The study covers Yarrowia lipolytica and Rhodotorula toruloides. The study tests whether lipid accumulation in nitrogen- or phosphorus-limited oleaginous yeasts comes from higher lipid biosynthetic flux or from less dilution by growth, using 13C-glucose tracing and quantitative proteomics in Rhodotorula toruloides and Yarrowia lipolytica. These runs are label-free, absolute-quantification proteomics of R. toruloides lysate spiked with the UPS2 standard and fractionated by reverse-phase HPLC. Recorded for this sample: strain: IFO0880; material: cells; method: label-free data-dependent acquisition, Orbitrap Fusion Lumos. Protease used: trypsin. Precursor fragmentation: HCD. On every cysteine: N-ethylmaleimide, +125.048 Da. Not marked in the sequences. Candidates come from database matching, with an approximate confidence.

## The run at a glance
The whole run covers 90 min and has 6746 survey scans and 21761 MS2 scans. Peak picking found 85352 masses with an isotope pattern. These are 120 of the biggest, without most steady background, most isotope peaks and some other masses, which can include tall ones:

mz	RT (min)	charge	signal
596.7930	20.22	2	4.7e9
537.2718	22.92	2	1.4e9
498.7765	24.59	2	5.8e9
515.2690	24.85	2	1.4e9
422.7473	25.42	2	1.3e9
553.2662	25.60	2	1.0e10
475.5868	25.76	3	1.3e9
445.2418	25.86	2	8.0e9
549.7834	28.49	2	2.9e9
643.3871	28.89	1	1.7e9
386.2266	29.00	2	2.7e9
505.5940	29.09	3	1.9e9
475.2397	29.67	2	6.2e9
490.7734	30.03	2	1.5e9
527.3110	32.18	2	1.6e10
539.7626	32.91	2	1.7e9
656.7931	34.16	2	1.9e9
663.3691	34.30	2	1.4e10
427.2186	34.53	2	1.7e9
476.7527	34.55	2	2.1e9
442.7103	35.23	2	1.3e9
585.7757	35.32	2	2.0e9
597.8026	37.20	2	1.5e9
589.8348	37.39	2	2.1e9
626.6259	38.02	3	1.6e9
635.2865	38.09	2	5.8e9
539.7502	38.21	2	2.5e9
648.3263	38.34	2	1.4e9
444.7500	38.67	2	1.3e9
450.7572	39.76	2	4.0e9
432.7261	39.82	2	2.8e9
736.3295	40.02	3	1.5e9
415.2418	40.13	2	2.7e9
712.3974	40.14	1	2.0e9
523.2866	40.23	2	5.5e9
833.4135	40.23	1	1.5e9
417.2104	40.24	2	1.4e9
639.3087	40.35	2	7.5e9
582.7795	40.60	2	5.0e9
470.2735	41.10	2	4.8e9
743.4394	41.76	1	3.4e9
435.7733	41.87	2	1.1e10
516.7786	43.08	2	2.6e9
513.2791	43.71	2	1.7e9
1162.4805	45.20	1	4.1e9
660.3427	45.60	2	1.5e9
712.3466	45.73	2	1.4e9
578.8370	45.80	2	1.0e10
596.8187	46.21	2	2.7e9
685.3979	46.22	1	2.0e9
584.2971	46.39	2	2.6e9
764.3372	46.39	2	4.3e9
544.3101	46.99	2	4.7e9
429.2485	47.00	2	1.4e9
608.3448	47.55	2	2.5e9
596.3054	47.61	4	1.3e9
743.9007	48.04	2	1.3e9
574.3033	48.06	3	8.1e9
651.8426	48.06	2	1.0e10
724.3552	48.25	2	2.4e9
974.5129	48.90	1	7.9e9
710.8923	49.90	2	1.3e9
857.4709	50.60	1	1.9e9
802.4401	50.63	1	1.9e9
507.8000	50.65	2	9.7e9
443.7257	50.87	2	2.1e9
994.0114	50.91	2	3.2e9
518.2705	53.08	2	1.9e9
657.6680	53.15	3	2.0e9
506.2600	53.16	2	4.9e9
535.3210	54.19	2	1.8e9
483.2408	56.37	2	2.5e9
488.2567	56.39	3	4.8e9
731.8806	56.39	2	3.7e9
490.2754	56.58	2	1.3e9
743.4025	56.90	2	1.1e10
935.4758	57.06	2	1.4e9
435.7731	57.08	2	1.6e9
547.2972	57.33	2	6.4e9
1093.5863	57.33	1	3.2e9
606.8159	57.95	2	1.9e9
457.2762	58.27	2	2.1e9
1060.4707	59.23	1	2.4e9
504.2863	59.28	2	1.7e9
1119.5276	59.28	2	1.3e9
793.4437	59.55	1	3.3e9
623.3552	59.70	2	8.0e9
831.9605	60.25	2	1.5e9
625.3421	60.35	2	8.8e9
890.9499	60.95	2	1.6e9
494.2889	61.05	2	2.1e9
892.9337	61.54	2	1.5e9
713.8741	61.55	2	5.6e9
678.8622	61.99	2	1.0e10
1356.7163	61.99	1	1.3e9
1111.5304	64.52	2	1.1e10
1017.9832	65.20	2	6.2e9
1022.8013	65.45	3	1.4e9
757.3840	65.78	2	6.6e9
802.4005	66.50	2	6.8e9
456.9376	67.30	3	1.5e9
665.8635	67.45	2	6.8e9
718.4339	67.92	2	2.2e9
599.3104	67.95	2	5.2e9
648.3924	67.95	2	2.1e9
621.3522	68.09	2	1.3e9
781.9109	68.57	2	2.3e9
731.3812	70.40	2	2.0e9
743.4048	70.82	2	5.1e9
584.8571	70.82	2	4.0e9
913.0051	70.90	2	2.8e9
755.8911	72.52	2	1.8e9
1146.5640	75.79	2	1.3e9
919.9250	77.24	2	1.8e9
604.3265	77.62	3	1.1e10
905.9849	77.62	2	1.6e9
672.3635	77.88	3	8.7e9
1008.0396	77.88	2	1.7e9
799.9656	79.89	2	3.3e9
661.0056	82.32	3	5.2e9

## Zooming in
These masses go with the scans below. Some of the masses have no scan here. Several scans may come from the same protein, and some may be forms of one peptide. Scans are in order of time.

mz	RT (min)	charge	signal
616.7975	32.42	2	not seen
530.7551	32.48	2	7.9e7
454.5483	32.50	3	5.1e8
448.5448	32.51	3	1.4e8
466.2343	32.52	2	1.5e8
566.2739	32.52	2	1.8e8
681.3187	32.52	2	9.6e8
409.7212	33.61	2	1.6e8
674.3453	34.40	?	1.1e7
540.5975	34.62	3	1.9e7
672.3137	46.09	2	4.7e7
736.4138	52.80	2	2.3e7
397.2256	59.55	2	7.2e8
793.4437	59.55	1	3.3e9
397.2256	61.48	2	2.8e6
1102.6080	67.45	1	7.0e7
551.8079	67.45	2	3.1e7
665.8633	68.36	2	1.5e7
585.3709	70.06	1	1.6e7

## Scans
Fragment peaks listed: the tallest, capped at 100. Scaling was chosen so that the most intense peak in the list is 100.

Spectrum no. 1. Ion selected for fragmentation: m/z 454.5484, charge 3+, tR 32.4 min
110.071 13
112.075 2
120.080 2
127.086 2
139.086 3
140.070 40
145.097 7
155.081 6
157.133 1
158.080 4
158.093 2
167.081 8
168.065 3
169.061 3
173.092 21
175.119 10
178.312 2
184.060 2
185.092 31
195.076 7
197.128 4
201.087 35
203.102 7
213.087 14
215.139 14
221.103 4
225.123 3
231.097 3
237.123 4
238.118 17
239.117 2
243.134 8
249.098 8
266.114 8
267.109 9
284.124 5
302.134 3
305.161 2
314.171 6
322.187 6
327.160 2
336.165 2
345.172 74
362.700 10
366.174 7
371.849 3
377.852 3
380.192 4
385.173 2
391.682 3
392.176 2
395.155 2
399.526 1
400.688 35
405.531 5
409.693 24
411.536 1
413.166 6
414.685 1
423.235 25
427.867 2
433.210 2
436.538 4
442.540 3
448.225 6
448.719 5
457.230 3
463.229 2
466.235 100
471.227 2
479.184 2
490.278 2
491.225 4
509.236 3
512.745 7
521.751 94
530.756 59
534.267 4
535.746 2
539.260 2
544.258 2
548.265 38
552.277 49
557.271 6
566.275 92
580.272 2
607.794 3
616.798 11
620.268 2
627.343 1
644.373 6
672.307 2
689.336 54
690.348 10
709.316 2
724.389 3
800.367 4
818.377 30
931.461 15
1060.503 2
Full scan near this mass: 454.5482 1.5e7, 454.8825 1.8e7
Proposed sequence: ETAELEHETFR
Chance of being right: 99%
Competing matches: none found
Source protein: ATP synthase subunit 4 (FGENESH: predicted gene_6.276, A0A0K3CEX5)
Ions assigned: 110.071 (immonium H) | 120.080 (immonium F) | 145.097 (int. TA-CO) | 155.081 (int. TA-H2O) | 158.093 (y1-NH3) | 173.092 (int. TA) | 175.119 (y1) | 201.087 (int. AE) | 203.102 (a2) | 213.087 (b2-H2O) | 215.139 (int. EL-CO) | 225.123 (int. EL-H2O) | 231.097 (b2) | 243.134 (int. EL) | 249.098 (int. EH-H2O) | 267.109 (int. EH) | 284.124 (b3-H2O) | 302.134 (b3) | 305.161 (y2-NH3) | 314.171 (int. AEL) | 322.187 (y2) | 336.165 (y5-H2O²⁺) | 345.172 (y5²⁺) | 377.852 (y9³⁺) | 380.192 (int. LEH) | 400.688 (y6-H2O²⁺) | 409.693 (y6²⁺) | 411.536 (y10³⁺) | 413.166 (b4-H2O) | 423.235 (y3) | 457.230 (y7-H2O²⁺) | 466.235 (y7²⁺) | 509.236 (int. ELEH) | 521.751 (y8-H2O²⁺) | 530.756 (y8²⁺) | 534.267 (y4-H2O) | 544.258 (b5) | 552.277 (y4) | 557.271 (y9-H2O²⁺) | 566.275 (y9²⁺) | 607.794 (y10-H2O²⁺) | 616.798 (y10²⁺) | 672.307 (y5-NH3) | 689.336 (y5) | 800.367 (y6-H2O) | 818.377 (y6) | 931.461 (y7) | 1060.503 (y8)

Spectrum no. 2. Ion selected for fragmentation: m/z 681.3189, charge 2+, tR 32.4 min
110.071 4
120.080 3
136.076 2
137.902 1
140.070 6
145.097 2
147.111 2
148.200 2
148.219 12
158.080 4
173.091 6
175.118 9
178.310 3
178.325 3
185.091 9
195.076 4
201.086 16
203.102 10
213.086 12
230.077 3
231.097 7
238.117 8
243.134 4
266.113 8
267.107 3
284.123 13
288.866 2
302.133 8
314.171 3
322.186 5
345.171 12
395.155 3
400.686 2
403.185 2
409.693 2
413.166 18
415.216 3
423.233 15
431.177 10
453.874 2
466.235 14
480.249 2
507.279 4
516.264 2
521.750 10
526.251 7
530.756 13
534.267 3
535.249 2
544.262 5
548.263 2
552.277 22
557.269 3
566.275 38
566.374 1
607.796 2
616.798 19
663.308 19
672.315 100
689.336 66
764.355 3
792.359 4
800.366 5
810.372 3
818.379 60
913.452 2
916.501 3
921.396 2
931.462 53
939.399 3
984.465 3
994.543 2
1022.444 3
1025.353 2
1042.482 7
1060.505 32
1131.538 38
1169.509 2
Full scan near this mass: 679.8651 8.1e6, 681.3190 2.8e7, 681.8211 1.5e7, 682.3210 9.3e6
The same neutral mass as scan 1, in a different charge state and at about the same time. The peaks in common include that scan's y6, y6²⁺, y7, y7²⁺, y8, y8²⁺, y9²⁺ and y10²⁺.
Proposed sequence: ETAELEHETFR
Chance of being right: 99%
Competing matches: none found
Source protein: ATP synthase subunit 4 (FGENESH: predicted gene_6.276, A0A0K3CEX5)
Ions assigned: 110.071 (immonium H) | 120.080 (immonium F) | 145.097 (int. TA-CO) | 173.091 (int. TA) | 175.118 (y1) | 201.086 (int. AE) | 203.102 (a2) | 213.086 (b2-H2O) | 231.097 (b2) | 243.134 (int. EL) | 267.107 (int. EH) | 284.123 (b3-H2O) | 302.133 (b3) | 314.171 (int. AEL) | 322.186 (y2) | 345.171 (y5²⁺) | 400.686 (y6-H2O²⁺) | 403.185 (a4) | 409.693 (y6²⁺) | 413.166 (b4-H2O) | 415.216 (int. TAEL) | 423.233 (y3) | 431.177 (b4) | 466.235 (y7²⁺) | 516.264 (a5) | 521.750 (y8-H2O²⁺) | 526.251 (b5-H2O) | 530.756 (y8²⁺) | 534.267 (y4-H2O) | 535.249 (y4-NH3) | 544.262 (b5) | 552.277 (y4) | 557.269 (y9-H2O²⁺) | 566.275 (y9²⁺) | 607.796 (y10-H2O²⁺) | 616.798 (y10²⁺) | 672.315 (precursor-H2O²⁺) | 689.336 (y5) | 792.359 (b7-H2O) | 800.366 (y6-H2O) | 818.379 (y6) | 913.452 (y7-H2O) | 921.396 (b8-H2O) | 931.462 (y7) | 939.399 (b8) | 1022.444 (b9-H2O) | 1060.505 (y8) | 1131.538 (y9) | 1169.509 (b10-H2O)

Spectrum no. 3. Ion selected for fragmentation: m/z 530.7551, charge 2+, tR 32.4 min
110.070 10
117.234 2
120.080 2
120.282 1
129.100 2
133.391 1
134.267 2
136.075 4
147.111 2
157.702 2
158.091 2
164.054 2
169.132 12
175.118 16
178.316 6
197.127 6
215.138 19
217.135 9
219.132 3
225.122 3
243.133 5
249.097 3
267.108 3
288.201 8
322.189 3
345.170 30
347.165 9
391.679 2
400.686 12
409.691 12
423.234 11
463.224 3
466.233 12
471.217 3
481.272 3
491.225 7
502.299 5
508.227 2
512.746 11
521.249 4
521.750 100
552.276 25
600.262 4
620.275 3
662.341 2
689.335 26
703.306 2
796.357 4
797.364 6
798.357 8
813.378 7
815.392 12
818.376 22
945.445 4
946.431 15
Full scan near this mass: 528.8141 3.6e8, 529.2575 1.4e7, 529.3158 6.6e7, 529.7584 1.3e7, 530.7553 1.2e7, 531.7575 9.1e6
Relative to scan 2, the neutral mass is about 301.13 Da lighter. Recurring here: that scan's y2, y3, y4, y5, y5²⁺, y6, y6²⁺ and y7²⁺. Moved by the same mass: that scan's b5 to 243.133 (b2 here).
Proposed sequence: ELEHETFR
Chance of being right: 99%
Competing matches: none found
Source protein: ATP synthase subunit 4 (FGENESH: predicted gene_6.276, A0A0K3CEX5)
Ions assigned: 110.070 (immonium H) | 120.080 (immonium F) | 158.091 (y1-NH3) | 175.118 (y1) | 215.138 (a2) | 225.122 (b2-H2O) | 243.133 (b2) | 249.097 (int. EH-H2O) | 267.108 (int. EH) | 322.189 (y2) | 345.170 (y5²⁺) | 400.686 (y6-H2O²⁺) | 409.691 (y6²⁺) | 423.234 (y3) | 466.233 (y7²⁺) | 491.225 (b4-H2O) | 521.750 (precursor-H2O²⁺) | 552.276 (y4) | 689.335 (y5) | 818.376 (y6)

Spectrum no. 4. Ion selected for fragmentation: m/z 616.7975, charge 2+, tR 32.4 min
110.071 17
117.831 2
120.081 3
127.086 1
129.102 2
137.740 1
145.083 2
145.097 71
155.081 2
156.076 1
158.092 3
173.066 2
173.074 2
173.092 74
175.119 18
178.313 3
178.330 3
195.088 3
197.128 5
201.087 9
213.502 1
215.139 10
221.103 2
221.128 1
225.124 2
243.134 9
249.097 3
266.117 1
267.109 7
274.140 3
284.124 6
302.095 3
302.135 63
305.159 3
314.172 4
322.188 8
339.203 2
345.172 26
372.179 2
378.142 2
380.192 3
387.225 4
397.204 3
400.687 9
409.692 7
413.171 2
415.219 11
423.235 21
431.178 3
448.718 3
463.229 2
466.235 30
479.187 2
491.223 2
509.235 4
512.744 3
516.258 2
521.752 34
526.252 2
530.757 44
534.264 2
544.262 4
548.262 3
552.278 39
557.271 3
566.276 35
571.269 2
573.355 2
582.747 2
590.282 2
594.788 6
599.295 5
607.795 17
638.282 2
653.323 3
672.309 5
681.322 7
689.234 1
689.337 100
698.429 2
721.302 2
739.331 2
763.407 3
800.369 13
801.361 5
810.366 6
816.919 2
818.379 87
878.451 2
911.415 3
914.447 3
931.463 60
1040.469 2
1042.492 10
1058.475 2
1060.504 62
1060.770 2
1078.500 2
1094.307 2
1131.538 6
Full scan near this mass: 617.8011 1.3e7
Relative to scan 2, the neutral mass is about 129.04 Da lighter. The peaks in common include scan 2's y6, y6²⁺, y7, y7²⁺, y8, y8²⁺, y9 and y9²⁺. Moved by the same mass: scan 2's b3 to 173.092 (b2 here), b4 to 302.135 (b3 here), b5 to 415.219 (b4 here), b8 to 810.366 (b7 here).
Proposed sequence: TAELEHETFR
Chance of being right: 99%
Competing matches: none found
Source protein: ATP synthase subunit 4 (FGENESH: predicted gene_6.276, A0A0K3CEX5)
Ions assigned: 110.071 (immonium H) | 120.081 (immonium F) | 145.097 (a2) | 155.081 (b2-H2O) | 158.092 (y1-NH3) | 173.092 (b2) | 175.119 (y1) | 201.087 (int. AE) | 215.139 (int. EL-CO) | 225.124 (int. EL-H2O) | 243.134 (int. EL) | 249.097 (int. EH-H2O) | 267.109 (int. EH) | 274.140 (a3) | 284.124 (b3-H2O) | 302.135 (b3) | 305.159 (y2-NH3) | 314.172 (int. AEL) | 322.188 (y2) | 345.172 (y5²⁺) | 372.179 (int. ELE) | 380.192 (int. LEH) | 387.225 (a4) | 397.204 (b4-H2O) | 400.687 (y6-H2O²⁺) | 409.692 (y6²⁺) | 415.219 (b4) | 423.235 (y3) | 466.235 (y7²⁺) | 509.235 (int. ELEH) | 521.752 (y8-H2O²⁺) | 526.252 (b5-H2O) | 530.757 (y8²⁺) | 534.264 (y4-H2O) | 544.262 (b5) | 552.278 (y4) | 557.271 (y9-H2O²⁺) | 566.276 (y9²⁺) | 607.795 (precursor-H2O²⁺) | 653.323 (a6) | 672.309 (y5-NH3) | 681.322 (b6) | 689.337 (y5) | 800.369 (y6-H2O) | 810.366 (b7) | 818.379 (y6) | 911.415 (b8) | 931.463 (y7) | 1040.469 (b9-H2O) | 1042.492 (y8-H2O) | 1058.475 (b9) | 1060.504 (y8) | 1131.538 (y9)

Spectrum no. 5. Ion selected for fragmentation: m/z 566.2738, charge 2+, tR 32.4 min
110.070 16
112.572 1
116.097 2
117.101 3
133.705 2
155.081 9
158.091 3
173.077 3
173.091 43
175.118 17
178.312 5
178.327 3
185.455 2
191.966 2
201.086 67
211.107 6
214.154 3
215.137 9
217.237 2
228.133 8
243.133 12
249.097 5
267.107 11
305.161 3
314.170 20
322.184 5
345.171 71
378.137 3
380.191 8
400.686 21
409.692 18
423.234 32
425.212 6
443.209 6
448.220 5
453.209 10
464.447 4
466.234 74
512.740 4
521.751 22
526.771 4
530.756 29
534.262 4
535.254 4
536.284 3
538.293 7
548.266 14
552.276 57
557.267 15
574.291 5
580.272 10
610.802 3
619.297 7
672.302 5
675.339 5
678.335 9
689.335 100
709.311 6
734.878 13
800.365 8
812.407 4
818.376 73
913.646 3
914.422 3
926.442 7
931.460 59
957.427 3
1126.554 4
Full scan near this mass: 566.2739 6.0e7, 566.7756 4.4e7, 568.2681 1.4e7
Against scan 3, this peptide measures about 71.04 Da heavier. Shared peaks include that scan's y2, y3, y4, y5, y5²⁺, y6, y6²⁺ and y7²⁺. Shifted by that mass: that scan's b2 to 314.170 (b3 here).
Proposed sequence: AELEHETFR
Chance of being right: 99%
Competing matches: none found
Source protein: ATP synthase subunit 4 (FGENESH: predicted gene_6.276, A0A0K3CEX5)
Ions assigned: 110.070 (immonium H) | 158.091 (y1-NH3) | 173.091 (a2) | 175.118 (y1) | 201.086 (b2) | 215.137 (int. EL-CO) | 243.133 (int. EL) | 249.097 (int. EH-H2O) | 267.107 (int. EH) | 305.161 (y2-NH3) | 314.170 (b3) | 322.184 (y2) | 345.171 (y5²⁺) | 380.191 (int. LEH) | 400.686 (y6-H2O²⁺) | 409.692 (y6²⁺) | 423.234 (y3) | 443.209 (b4) | 466.234 (y7²⁺) | 521.751 (y8-H2O²⁺) | 530.756 (y8²⁺) | 534.262 (y4-H2O) | 535.254 (y4-NH3) | 552.276 (y4) | 557.267 (precursor-H2O²⁺) | 580.272 (b5) | 672.302 (y5-NH3) | 689.335 (y5) | 709.311 (b6) | 800.365 (y6-H2O) | 818.376 (y6) | 931.460 (y7) | 957.427 (b8)

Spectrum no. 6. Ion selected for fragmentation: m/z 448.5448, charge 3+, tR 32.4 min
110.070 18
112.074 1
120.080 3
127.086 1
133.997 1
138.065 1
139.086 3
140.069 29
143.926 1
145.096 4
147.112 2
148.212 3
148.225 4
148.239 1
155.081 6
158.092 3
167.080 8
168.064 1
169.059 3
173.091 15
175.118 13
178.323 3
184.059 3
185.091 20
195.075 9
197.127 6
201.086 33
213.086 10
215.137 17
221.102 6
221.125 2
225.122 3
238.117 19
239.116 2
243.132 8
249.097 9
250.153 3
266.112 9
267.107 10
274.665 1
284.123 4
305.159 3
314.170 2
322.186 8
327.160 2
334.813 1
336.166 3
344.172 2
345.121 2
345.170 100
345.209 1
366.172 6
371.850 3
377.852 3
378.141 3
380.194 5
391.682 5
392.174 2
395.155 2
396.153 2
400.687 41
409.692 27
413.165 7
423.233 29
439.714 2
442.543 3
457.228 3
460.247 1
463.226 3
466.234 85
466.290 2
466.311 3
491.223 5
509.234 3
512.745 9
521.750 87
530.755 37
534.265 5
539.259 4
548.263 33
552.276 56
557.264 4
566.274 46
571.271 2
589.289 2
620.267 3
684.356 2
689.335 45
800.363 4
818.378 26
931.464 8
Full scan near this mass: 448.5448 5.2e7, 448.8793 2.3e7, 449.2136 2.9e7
Against scan 2, this peptide measures about 18.01 Da lighter. Recurring here: that scan's y5, y5²⁺, y6, y6²⁺, y7, y7²⁺, y8²⁺ and y9²⁺. Moved by the same mass: scan 2's b2 to 213.086, b3 to 284.123, b4 to 413.165.
Proposed sequence: (pyro)-ETAELEHETFR
Chance of being right: 70%
Competing matches: none found
Source protein: ATP synthase subunit 4 (FGENESH: predicted gene_6.276, A0A0K3CEX5), if the peptide is right
Ions assigned: 110.070 (immonium H) | 120.080 (immonium F) | 145.096 (int. TA-CO) | 155.081 (int. TA-H2O) | 158.092 (y1-NH3) | 173.091 (int. TA) | 175.118 (y1) | 185.091 (a2) | 195.075 (b2-H2O) | 201.086 (int. AE) | 213.086 (b2) | 215.137 (int. EL-CO) | 225.122 (int. EL-H2O) | 239.116 (int. EH-CO) | 243.132 (int. EL) | 249.097 (int. EH-H2O) | 266.112 (b3-H2O) | 267.107 (int. EH) | 284.123 (b3) | 305.159 (y2-NH3) | 314.170 (int. AEL) | 322.186 (y2) | 336.166 (y5-H2O²⁺) | 345.170 (y5²⁺) | 377.852 (y9³⁺) | 378.141 (int. EHE-H2O) | 380.194 (int. LEH) | 395.155 (b4-H2O) | 396.153 (int. EHE) | 400.687 (y6-H2O²⁺) | 409.692 (y6²⁺) | 413.165 (b4) | 423.233 (y3) | 442.543 (precursor-H2O³⁺) | 457.228 (y7-H2O²⁺) | 466.234 (y7²⁺) | 509.234 (int. ELEH) | 521.750 (y8-H2O²⁺) | 530.755 (y8²⁺) | 534.265 (y4-H2O) | 552.276 (y4) | 557.264 (y9-H2O²⁺) | 566.274 (y9²⁺) | 689.335 (y5) | 800.363 (y6-H2O) | 818.378 (y6) | 931.464 (y7)

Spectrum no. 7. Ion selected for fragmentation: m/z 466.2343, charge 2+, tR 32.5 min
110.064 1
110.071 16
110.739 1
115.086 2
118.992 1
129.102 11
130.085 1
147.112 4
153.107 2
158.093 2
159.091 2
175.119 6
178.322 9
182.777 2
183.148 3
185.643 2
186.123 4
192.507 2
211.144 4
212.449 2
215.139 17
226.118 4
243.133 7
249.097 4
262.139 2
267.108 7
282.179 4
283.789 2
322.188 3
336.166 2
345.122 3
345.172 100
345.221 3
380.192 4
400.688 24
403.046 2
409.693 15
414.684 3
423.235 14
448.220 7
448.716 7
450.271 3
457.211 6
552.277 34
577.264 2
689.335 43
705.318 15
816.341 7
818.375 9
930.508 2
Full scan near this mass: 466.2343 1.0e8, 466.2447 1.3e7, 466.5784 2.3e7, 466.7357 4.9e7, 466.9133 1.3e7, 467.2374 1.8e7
Against scan 3, the neutral mass is about 129.04 Da lighter. Recurring here: scan 3's y1, y2, y3, y4, y5, y5²⁺, y6 and y6²⁺.
Proposed sequence: LEHETFR
Chance of being right: 99%
Competing matches: none found
Source protein: ATP synthase subunit 4 (FGENESH: predicted gene_6.276, A0A0K3CEX5)
Ions assigned: 110.071 (immonium H) | 158.093 (y1-NH3) | 175.119 (y1) | 215.139 (a2) | 243.133 (b2) | 249.097 (int. EH-H2O) | 267.108 (int. EH) | 322.188 (y2) | 336.166 (y5-H2O²⁺) | 345.172 (y5²⁺) | 380.192 (b3) | 400.688 (y6-H2O²⁺) | 409.693 (y6²⁺) | 423.235 (y3) | 552.277 (y4) | 689.335 (y5) | 818.375 (y6)

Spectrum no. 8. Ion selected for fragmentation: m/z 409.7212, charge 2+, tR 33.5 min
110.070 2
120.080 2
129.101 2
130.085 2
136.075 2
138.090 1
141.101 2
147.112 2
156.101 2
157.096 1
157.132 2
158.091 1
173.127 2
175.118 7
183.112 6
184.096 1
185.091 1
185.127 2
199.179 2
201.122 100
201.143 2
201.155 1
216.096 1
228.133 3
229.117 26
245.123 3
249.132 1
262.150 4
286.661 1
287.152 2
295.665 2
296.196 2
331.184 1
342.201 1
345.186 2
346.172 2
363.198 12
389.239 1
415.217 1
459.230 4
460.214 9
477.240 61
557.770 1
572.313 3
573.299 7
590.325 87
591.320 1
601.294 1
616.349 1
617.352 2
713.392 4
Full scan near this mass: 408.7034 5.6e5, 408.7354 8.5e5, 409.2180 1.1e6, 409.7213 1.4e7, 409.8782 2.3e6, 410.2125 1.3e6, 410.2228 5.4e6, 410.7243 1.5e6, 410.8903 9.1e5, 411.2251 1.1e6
Proposed sequence: DLLNTSR
Chance of being right: 75%
Competing matches: none found
Source protein: ATP synthase subunit 4 (FGENESH: predicted gene_6.276, A0A0K3CEX5), if the peptide is right
Ions assigned: 158.091 (y1-NH3) | 175.118 (y1) | 201.122 (a2) | 216.096 (int. NT) | 228.133 (int. LN) | 229.117 (b2) | 245.123 (y2-NH3) | 262.150 (y2) | 286.661 (y5-H2O²⁺) | 287.152 (y5-NH3²⁺) | 295.665 (y5²⁺) | 342.201 (b3) | 345.186 (y3-H2O) | 346.172 (y3-NH3) | 363.198 (y3) | 459.230 (y4-H2O) | 460.214 (y4-NH3) | 477.240 (y4) | 572.313 (y5-H2O) | 573.299 (y5-NH3) | 590.325 (y5)

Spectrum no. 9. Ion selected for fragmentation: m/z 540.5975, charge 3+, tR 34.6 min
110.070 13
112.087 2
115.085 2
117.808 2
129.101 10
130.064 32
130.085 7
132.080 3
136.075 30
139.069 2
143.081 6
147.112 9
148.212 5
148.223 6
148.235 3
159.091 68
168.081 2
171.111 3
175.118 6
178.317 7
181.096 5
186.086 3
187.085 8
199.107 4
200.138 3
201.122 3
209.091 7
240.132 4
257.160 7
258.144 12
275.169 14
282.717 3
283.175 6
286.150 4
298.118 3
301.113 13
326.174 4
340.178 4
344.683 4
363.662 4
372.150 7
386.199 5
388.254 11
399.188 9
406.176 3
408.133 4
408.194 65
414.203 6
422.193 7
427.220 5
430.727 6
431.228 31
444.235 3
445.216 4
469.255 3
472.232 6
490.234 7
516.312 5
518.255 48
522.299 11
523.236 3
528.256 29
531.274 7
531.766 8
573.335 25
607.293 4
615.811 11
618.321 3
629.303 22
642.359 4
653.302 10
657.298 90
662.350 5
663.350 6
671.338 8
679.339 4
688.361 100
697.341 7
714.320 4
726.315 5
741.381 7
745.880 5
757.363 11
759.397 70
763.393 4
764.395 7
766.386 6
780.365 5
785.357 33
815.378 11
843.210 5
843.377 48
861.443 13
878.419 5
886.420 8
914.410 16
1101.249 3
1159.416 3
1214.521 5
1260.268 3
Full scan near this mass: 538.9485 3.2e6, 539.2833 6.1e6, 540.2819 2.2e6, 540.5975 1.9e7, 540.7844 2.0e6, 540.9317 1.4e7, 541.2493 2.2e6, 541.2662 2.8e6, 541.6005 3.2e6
Proposed sequence: EPYREWADGQIQK
Chance of being right: 99%
Competing matches: none found
Source protein: ATP synthase subunit 4 (FGENESH: predicted gene_6.276, A0A0K3CEX5)
Ions assigned: 112.087 (immonium R-NH3) | 129.101 (y1-H2O) | 130.085 (y1-NH3) | 136.075 (immonium Y) | 147.112 (y1) | 159.091 (immonium W) | 186.086 (int. GQ) | 199.107 (a2) | 209.091 (b2-H2O) | 257.160 (y2-H2O) | 258.144 (y2-NH3) | 275.169 (y2) | 286.150 (int. RE) | 301.113 (int. DGQ) | 344.683 (y6²⁺) | 372.150 (b3-H2O) | 388.254 (y3) | 422.193 (b6-H2O²⁺) | 472.232 (int. REW) | 516.312 (y4) | 528.256 (b4-H2O) | 573.335 (y5) | 607.293 (y10-NH3²⁺) | 615.811 (y10²⁺) | 657.298 (b5-H2O) | 671.338 (y6-NH3) | 688.361 (y6) | 697.341 (y11²⁺) | 741.381 (y7-H2O) | 745.880 (y12²⁺) | 759.397 (y7) | 843.377 (b6-H2O) | 914.410 (b7-H2O) | 1214.521 (b10-H2O)

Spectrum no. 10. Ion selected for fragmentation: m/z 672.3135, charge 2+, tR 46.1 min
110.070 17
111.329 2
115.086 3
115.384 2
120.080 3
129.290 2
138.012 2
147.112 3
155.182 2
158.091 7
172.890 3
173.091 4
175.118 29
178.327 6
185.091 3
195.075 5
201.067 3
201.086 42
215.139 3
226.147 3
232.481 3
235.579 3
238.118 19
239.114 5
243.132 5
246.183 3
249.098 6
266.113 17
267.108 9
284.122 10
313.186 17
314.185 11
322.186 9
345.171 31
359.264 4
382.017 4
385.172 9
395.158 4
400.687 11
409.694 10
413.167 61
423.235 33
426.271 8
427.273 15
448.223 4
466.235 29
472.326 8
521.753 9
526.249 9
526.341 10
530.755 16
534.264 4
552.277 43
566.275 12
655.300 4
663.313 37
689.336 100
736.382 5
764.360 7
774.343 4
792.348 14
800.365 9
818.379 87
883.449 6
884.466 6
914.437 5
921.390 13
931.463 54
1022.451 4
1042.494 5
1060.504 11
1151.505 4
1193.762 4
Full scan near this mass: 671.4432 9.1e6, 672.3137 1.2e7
Compared with scan 2, this peptide measures about 18.01 Da lighter. Shared peaks include that scan's y5²⁺, y6, y6²⁺, y7, y7²⁺, y8, y8²⁺ and y9²⁺. Moved by the same mass: scan 2's b3 to 284.122, b4 to 413.167, b5 to 526.249, b8 to 921.390.
Proposed sequence: (pyro)-ETAELEHETFR
Chance of being right: 75%
Competing matches: none found
Source protein: ATP synthase subunit 4 (FGENESH: predicted gene_6.276, A0A0K3CEX5), if the peptide is right
Ions assigned: 110.070 (immonium H) | 120.080 (immonium F) | 158.091 (y1-NH3) | 173.091 (int. TA) | 175.118 (y1) | 185.091 (a2) | 195.075 (b2-H2O) | 201.086 (int. AE) | 215.139 (int. EL-CO) | 239.114 (int. EH-CO) | 243.132 (int. EL) | 249.098 (int. EH-H2O) | 266.113 (b3-H2O) | 267.108 (int. EH) | 284.122 (b3) | 322.186 (y2) | 345.171 (y5²⁺) | 385.172 (a4) | 395.158 (b4-H2O) | 400.687 (y6-H2O²⁺) | 409.694 (y6²⁺) | 413.167 (b4) | 423.235 (y3) | 466.235 (y7²⁺) | 521.753 (y8-H2O²⁺) | 526.249 (b5) | 530.755 (y8²⁺) | 534.264 (y4-H2O) | 552.277 (y4) | 566.275 (y9²⁺) | 655.300 (b6) | 663.313 (precursor-H2O²⁺) | 689.336 (y5) | 764.360 (a7) | 774.343 (b7-H2O) | 792.348 (b7) | 800.365 (y6-H2O) | 818.379 (y6) | 914.437 (y7-NH3) | 921.390 (b8) | 931.463 (y7) | 1022.451 (b9) | 1042.494 (y8-H2O) | 1060.504 (y8) | 1151.505 (b10-H2O)

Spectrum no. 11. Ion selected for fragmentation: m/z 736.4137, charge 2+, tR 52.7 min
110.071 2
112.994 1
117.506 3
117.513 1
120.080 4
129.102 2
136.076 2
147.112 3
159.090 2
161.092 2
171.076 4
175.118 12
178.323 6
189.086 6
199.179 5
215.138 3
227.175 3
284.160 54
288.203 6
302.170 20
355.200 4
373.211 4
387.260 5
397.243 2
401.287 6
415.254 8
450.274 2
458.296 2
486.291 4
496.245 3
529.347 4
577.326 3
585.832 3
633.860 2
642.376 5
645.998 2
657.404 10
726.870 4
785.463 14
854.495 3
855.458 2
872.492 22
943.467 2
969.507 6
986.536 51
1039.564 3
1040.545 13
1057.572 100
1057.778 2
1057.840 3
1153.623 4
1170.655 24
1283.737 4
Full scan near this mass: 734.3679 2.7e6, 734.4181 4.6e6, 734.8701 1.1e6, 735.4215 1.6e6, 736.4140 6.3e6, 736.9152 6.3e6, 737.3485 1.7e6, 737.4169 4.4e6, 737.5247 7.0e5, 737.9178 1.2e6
Proposed sequence: STLIANSQQQLLR
Chance of being right: 99%
Competing matches: none found
Source protein: non-specific serine/threonine protein kinase (AAT19DRAFT_9009, A0A2T0AIV1)
Ions assigned: 161.092 (a2) | 171.076 (b2-H2O) | 175.118 (y1) | 189.086 (b2) | 199.179 (int. LI-CO) | 215.138 (int. TL) | 227.175 (int. LI) | 284.160 (b3-H2O) | 288.203 (y2) | 302.170 (b3) | 387.260 (a4) | 397.243 (b4-H2O) | 401.287 (y3) | 415.254 (b4) | 458.296 (a5) | 486.291 (b5) | 529.347 (y4) | 585.832 (y10²⁺) | 633.860 (y11-NH3²⁺) | 642.376 (y11²⁺) | 657.404 (y5) | 785.463 (y6) | 855.458 (y7-NH3) | 872.492 (y7) | 969.507 (y8-NH3) | 986.536 (y8) | 1039.564 (y9-H2O) | 1040.545 (y9-NH3) | 1057.572 (y9) | 1153.623 (y10-NH3) | 1170.655 (y10) | 1283.737 (y11)

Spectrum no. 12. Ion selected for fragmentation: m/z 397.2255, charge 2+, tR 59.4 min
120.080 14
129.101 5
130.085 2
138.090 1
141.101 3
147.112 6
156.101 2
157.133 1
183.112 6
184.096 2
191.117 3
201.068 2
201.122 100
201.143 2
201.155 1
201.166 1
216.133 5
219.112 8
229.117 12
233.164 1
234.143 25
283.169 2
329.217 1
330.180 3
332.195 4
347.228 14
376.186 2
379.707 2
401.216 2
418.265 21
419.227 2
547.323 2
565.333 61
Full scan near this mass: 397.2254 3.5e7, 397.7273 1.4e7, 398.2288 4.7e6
Proposed sequence: DLFALSK
Chance of being right: 99%
Competing matches: none found
Source protein: ATP synthase subunit 4 (FGENESH: predicted gene_6.276, A0A0K3CEX5)
Ions assigned: 120.080 (immonium F) | 129.101 (y1-H2O) | 130.085 (y1-NH3) | 147.112 (y1) | 191.117 (int. FA-CO) | 201.122 (a2) | 216.133 (y2-H2O) | 219.112 (int. FA) | 229.117 (b2) | 234.143 (y2) | 283.169 (y5²⁺) | 329.217 (y3-H2O) | 332.195 (int. LFA) | 347.228 (y3) | 376.186 (b3) | 418.265 (y4) | 419.227 (int. FALS) | 547.323 (y5-H2O) | 565.333 (y5)

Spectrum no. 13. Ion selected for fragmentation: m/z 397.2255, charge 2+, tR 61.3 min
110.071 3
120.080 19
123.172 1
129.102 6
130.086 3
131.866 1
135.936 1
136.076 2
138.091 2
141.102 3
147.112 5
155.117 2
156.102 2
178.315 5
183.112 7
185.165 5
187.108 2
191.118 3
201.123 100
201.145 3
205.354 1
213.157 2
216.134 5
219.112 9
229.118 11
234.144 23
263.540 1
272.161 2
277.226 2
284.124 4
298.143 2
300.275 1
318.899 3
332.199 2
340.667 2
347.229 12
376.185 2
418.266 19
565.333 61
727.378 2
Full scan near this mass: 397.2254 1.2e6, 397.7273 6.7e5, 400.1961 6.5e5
Same precursor as scan 12, but 2 min later. The peaks in common include that scan's b2, b3, y1, y2, y3, y4 and y5.
Proposed sequence: DLFALSK
Chance of being right: 95%
Competing matches: none found
Source protein: ATP synthase subunit 4 (FGENESH: predicted gene_6.276, A0A0K3CEX5)
Ions assigned: 120.080 (immonium F) | 129.102 (y1-H2O) | 130.086 (y1-NH3) | 147.112 (y1) | 191.118 (int. FA-CO) | 201.123 (a2) | 216.134 (y2-H2O) | 219.112 (int. FA) | 229.118 (b2) | 234.144 (y2) | 272.161 (int. ALS) | 332.199 (int. LFA) | 347.229 (y3) | 376.185 (b3) | 418.266 (y4) | 565.333 (y5)

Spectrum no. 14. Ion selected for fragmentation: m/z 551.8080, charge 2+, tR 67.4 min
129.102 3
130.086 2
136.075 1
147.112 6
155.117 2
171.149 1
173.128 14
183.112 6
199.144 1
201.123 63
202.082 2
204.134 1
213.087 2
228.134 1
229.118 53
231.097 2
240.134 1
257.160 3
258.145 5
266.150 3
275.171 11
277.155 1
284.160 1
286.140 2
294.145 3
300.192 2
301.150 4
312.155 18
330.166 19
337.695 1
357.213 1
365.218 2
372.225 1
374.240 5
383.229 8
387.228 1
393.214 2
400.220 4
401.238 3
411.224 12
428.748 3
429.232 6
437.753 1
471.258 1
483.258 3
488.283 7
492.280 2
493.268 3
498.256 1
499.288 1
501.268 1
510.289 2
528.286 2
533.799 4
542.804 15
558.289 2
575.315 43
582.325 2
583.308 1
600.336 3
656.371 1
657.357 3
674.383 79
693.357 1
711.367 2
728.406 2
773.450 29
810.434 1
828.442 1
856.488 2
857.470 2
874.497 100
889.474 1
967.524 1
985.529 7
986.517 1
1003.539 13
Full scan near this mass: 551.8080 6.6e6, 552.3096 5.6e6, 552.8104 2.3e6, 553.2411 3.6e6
Proposed sequence: VETVVSNVQK
Chance of being right: 99%
Competing matches: none found
Source protein: ATP synthase subunit 4 (FGENESH: predicted gene_6.276, A0A0K3CEX5)
Ions assigned: 129.102 (y1-H2O) | 130.086 (y1-NH3) | 147.112 (y1) | 171.149 (int. VV-CO) | 199.144 (int. VV) | 201.123 (a2) | 202.082 (int. SN) | 213.087 (int. ET-H2O) | 228.134 (int. VQ) | 229.118 (b2) | 231.097 (int. ET) | 257.160 (y2-H2O) | 258.145 (y2-NH3) | 275.171 (y2) | 300.192 (int. TVV) | 301.150 (int. VSN) | 312.155 (b3-H2O) | 330.166 (b3) | 337.695 (y6²⁺) | 357.213 (y3-NH3) | 374.240 (y3) | 387.228 (y7²⁺) | 400.220 (int. VVSN) | 401.238 (a4) | 411.224 (b4-H2O) | 428.748 (y8-H2O²⁺) | 429.232 (b4) | 437.753 (y8²⁺) | 471.258 (y4-NH3) | 488.283 (y4) | 493.268 (y9-H2O²⁺) | 510.289 (b5-H2O) | 542.804 (precursor-H2O²⁺) | 558.289 (y5-NH3) | 575.315 (y5) | 656.371 (y6-H2O) | 657.357 (y6-NH3) | 674.383 (y6) | 711.367 (b7-H2O) | 773.450 (y7) | 810.434 (b8-H2O) | 828.442 (b8) | 856.488 (y8-H2O) | 857.470 (y8-NH3) | 874.497 (y8) | 985.529 (y9-H2O) | 986.517 (y9-NH3) | 1003.539 (y9)

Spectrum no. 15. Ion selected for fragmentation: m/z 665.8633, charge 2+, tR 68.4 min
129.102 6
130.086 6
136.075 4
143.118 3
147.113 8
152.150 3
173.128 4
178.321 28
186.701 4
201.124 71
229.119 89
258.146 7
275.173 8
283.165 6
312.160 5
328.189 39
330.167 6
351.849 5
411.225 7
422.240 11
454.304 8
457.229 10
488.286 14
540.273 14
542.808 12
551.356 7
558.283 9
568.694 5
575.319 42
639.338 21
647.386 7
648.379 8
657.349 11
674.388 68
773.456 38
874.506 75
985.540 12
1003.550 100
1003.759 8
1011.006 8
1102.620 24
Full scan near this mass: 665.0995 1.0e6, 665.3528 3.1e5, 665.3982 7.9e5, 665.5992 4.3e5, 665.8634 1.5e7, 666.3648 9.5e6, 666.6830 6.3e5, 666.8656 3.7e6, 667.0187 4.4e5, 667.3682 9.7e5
Compared with scan 14, the neutral mass is about 228.11 Da heavier. Recurring here: that scan's y1, y2, y4, y5, y6, y7, y8 and y9. Shifted by that mass: that scan's b2 to 457.229 (b4 here), b3 to 558.283 (b5 here), b4 to 657.349 (b6 here).
Proposed sequence: DLVETVVSNVQK
Chance of being right: 99%
Competing matches: none found
Source protein: ATP synthase subunit 4 (FGENESH: predicted gene_6.276, A0A0K3CEX5)
Ions assigned: 129.102 (y1-H2O) | 130.086 (y1-NH3) | 147.113 (y1) | 201.124 (a2) | 229.119 (b2) | 258.146 (y2-NH3) | 275.173 (y2) | 312.160 (int. VET-H2O) | 328.189 (b3) | 330.167 (int. VET) | 457.229 (b4) | 488.286 (y4) | 540.273 (b5-H2O) | 542.808 (y10-H2O²⁺) | 558.283 (b5) | 575.319 (y5) | 639.338 (b6-H2O) | 657.349 (b6) | 674.388 (y6) | 773.456 (y7) | 874.506 (y8) | 985.540 (y9-H2O) | 1003.550 (y9) | 1102.620 (y10)

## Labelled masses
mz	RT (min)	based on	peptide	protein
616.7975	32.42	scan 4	TAELEHETFR	ATP synthase subunit 4 (A0A0K3CEX5)
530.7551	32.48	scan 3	ELEHETFR	ATP synthase subunit 4 (A0A0K3CEX5)
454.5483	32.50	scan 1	ETAELEHETFR	ATP synthase subunit 4 (A0A0K3CEX5)
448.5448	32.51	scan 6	(pyro)-ETAELEHETFR (uncertain)	ATP synthase subunit 4 (A0A0K3CEX5), if the peptide is right
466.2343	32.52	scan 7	LEHETFR	ATP synthase subunit 4 (A0A0K3CEX5)
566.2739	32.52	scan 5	AELEHETFR	ATP synthase subunit 4 (A0A0K3CEX5)
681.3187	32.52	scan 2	ETAELEHETFR	ATP synthase subunit 4 (A0A0K3CEX5)
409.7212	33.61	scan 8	DLLNTSR (uncertain)	ATP synthase subunit 4 (A0A0K3CEX5), if the peptide is right
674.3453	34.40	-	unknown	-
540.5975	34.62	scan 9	EPYREWADGQIQK	ATP synthase subunit 4 (A0A0K3CEX5)
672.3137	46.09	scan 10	(pyro)-ETAELEHETFR (uncertain)	ATP synthase subunit 4 (A0A0K3CEX5), if the peptide is right
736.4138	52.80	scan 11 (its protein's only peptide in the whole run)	STLIANSQQQLLR	non-specific serine/threonine protein kinase (A0A2T0AIV1) (rests on one peptide)
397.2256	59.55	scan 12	DLFALSK	ATP synthase subunit 4 (A0A0K3CEX5)
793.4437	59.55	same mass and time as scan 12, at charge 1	DLFALSK	ATP synthase subunit 4 (A0A0K3CEX5)
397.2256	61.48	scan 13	DLFALSK	ATP synthase subunit 4 (A0A0K3CEX5)
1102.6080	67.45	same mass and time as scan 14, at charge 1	VETVVSNVQK	ATP synthase subunit 4 (A0A0K3CEX5)
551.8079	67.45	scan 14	VETVVSNVQK	ATP synthase subunit 4 (A0A0K3CEX5)
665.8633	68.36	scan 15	DLVETVVSNVQK	ATP synthase subunit 4 (A0A0K3CEX5)
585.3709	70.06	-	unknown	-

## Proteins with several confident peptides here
- Scans 1, 2, 3, 4, 5, 7, 9, 12, 13, 14 and 15: 9 peptides of ATP synthase subunit 4 (FGENESH: predicted gene_6.276, A0A0K3CEX5). These scans cover residues 96-108, 143-149, 157-167 and 199-210 of its 238 residues. Scans 6, 8 and 10 may belong here too.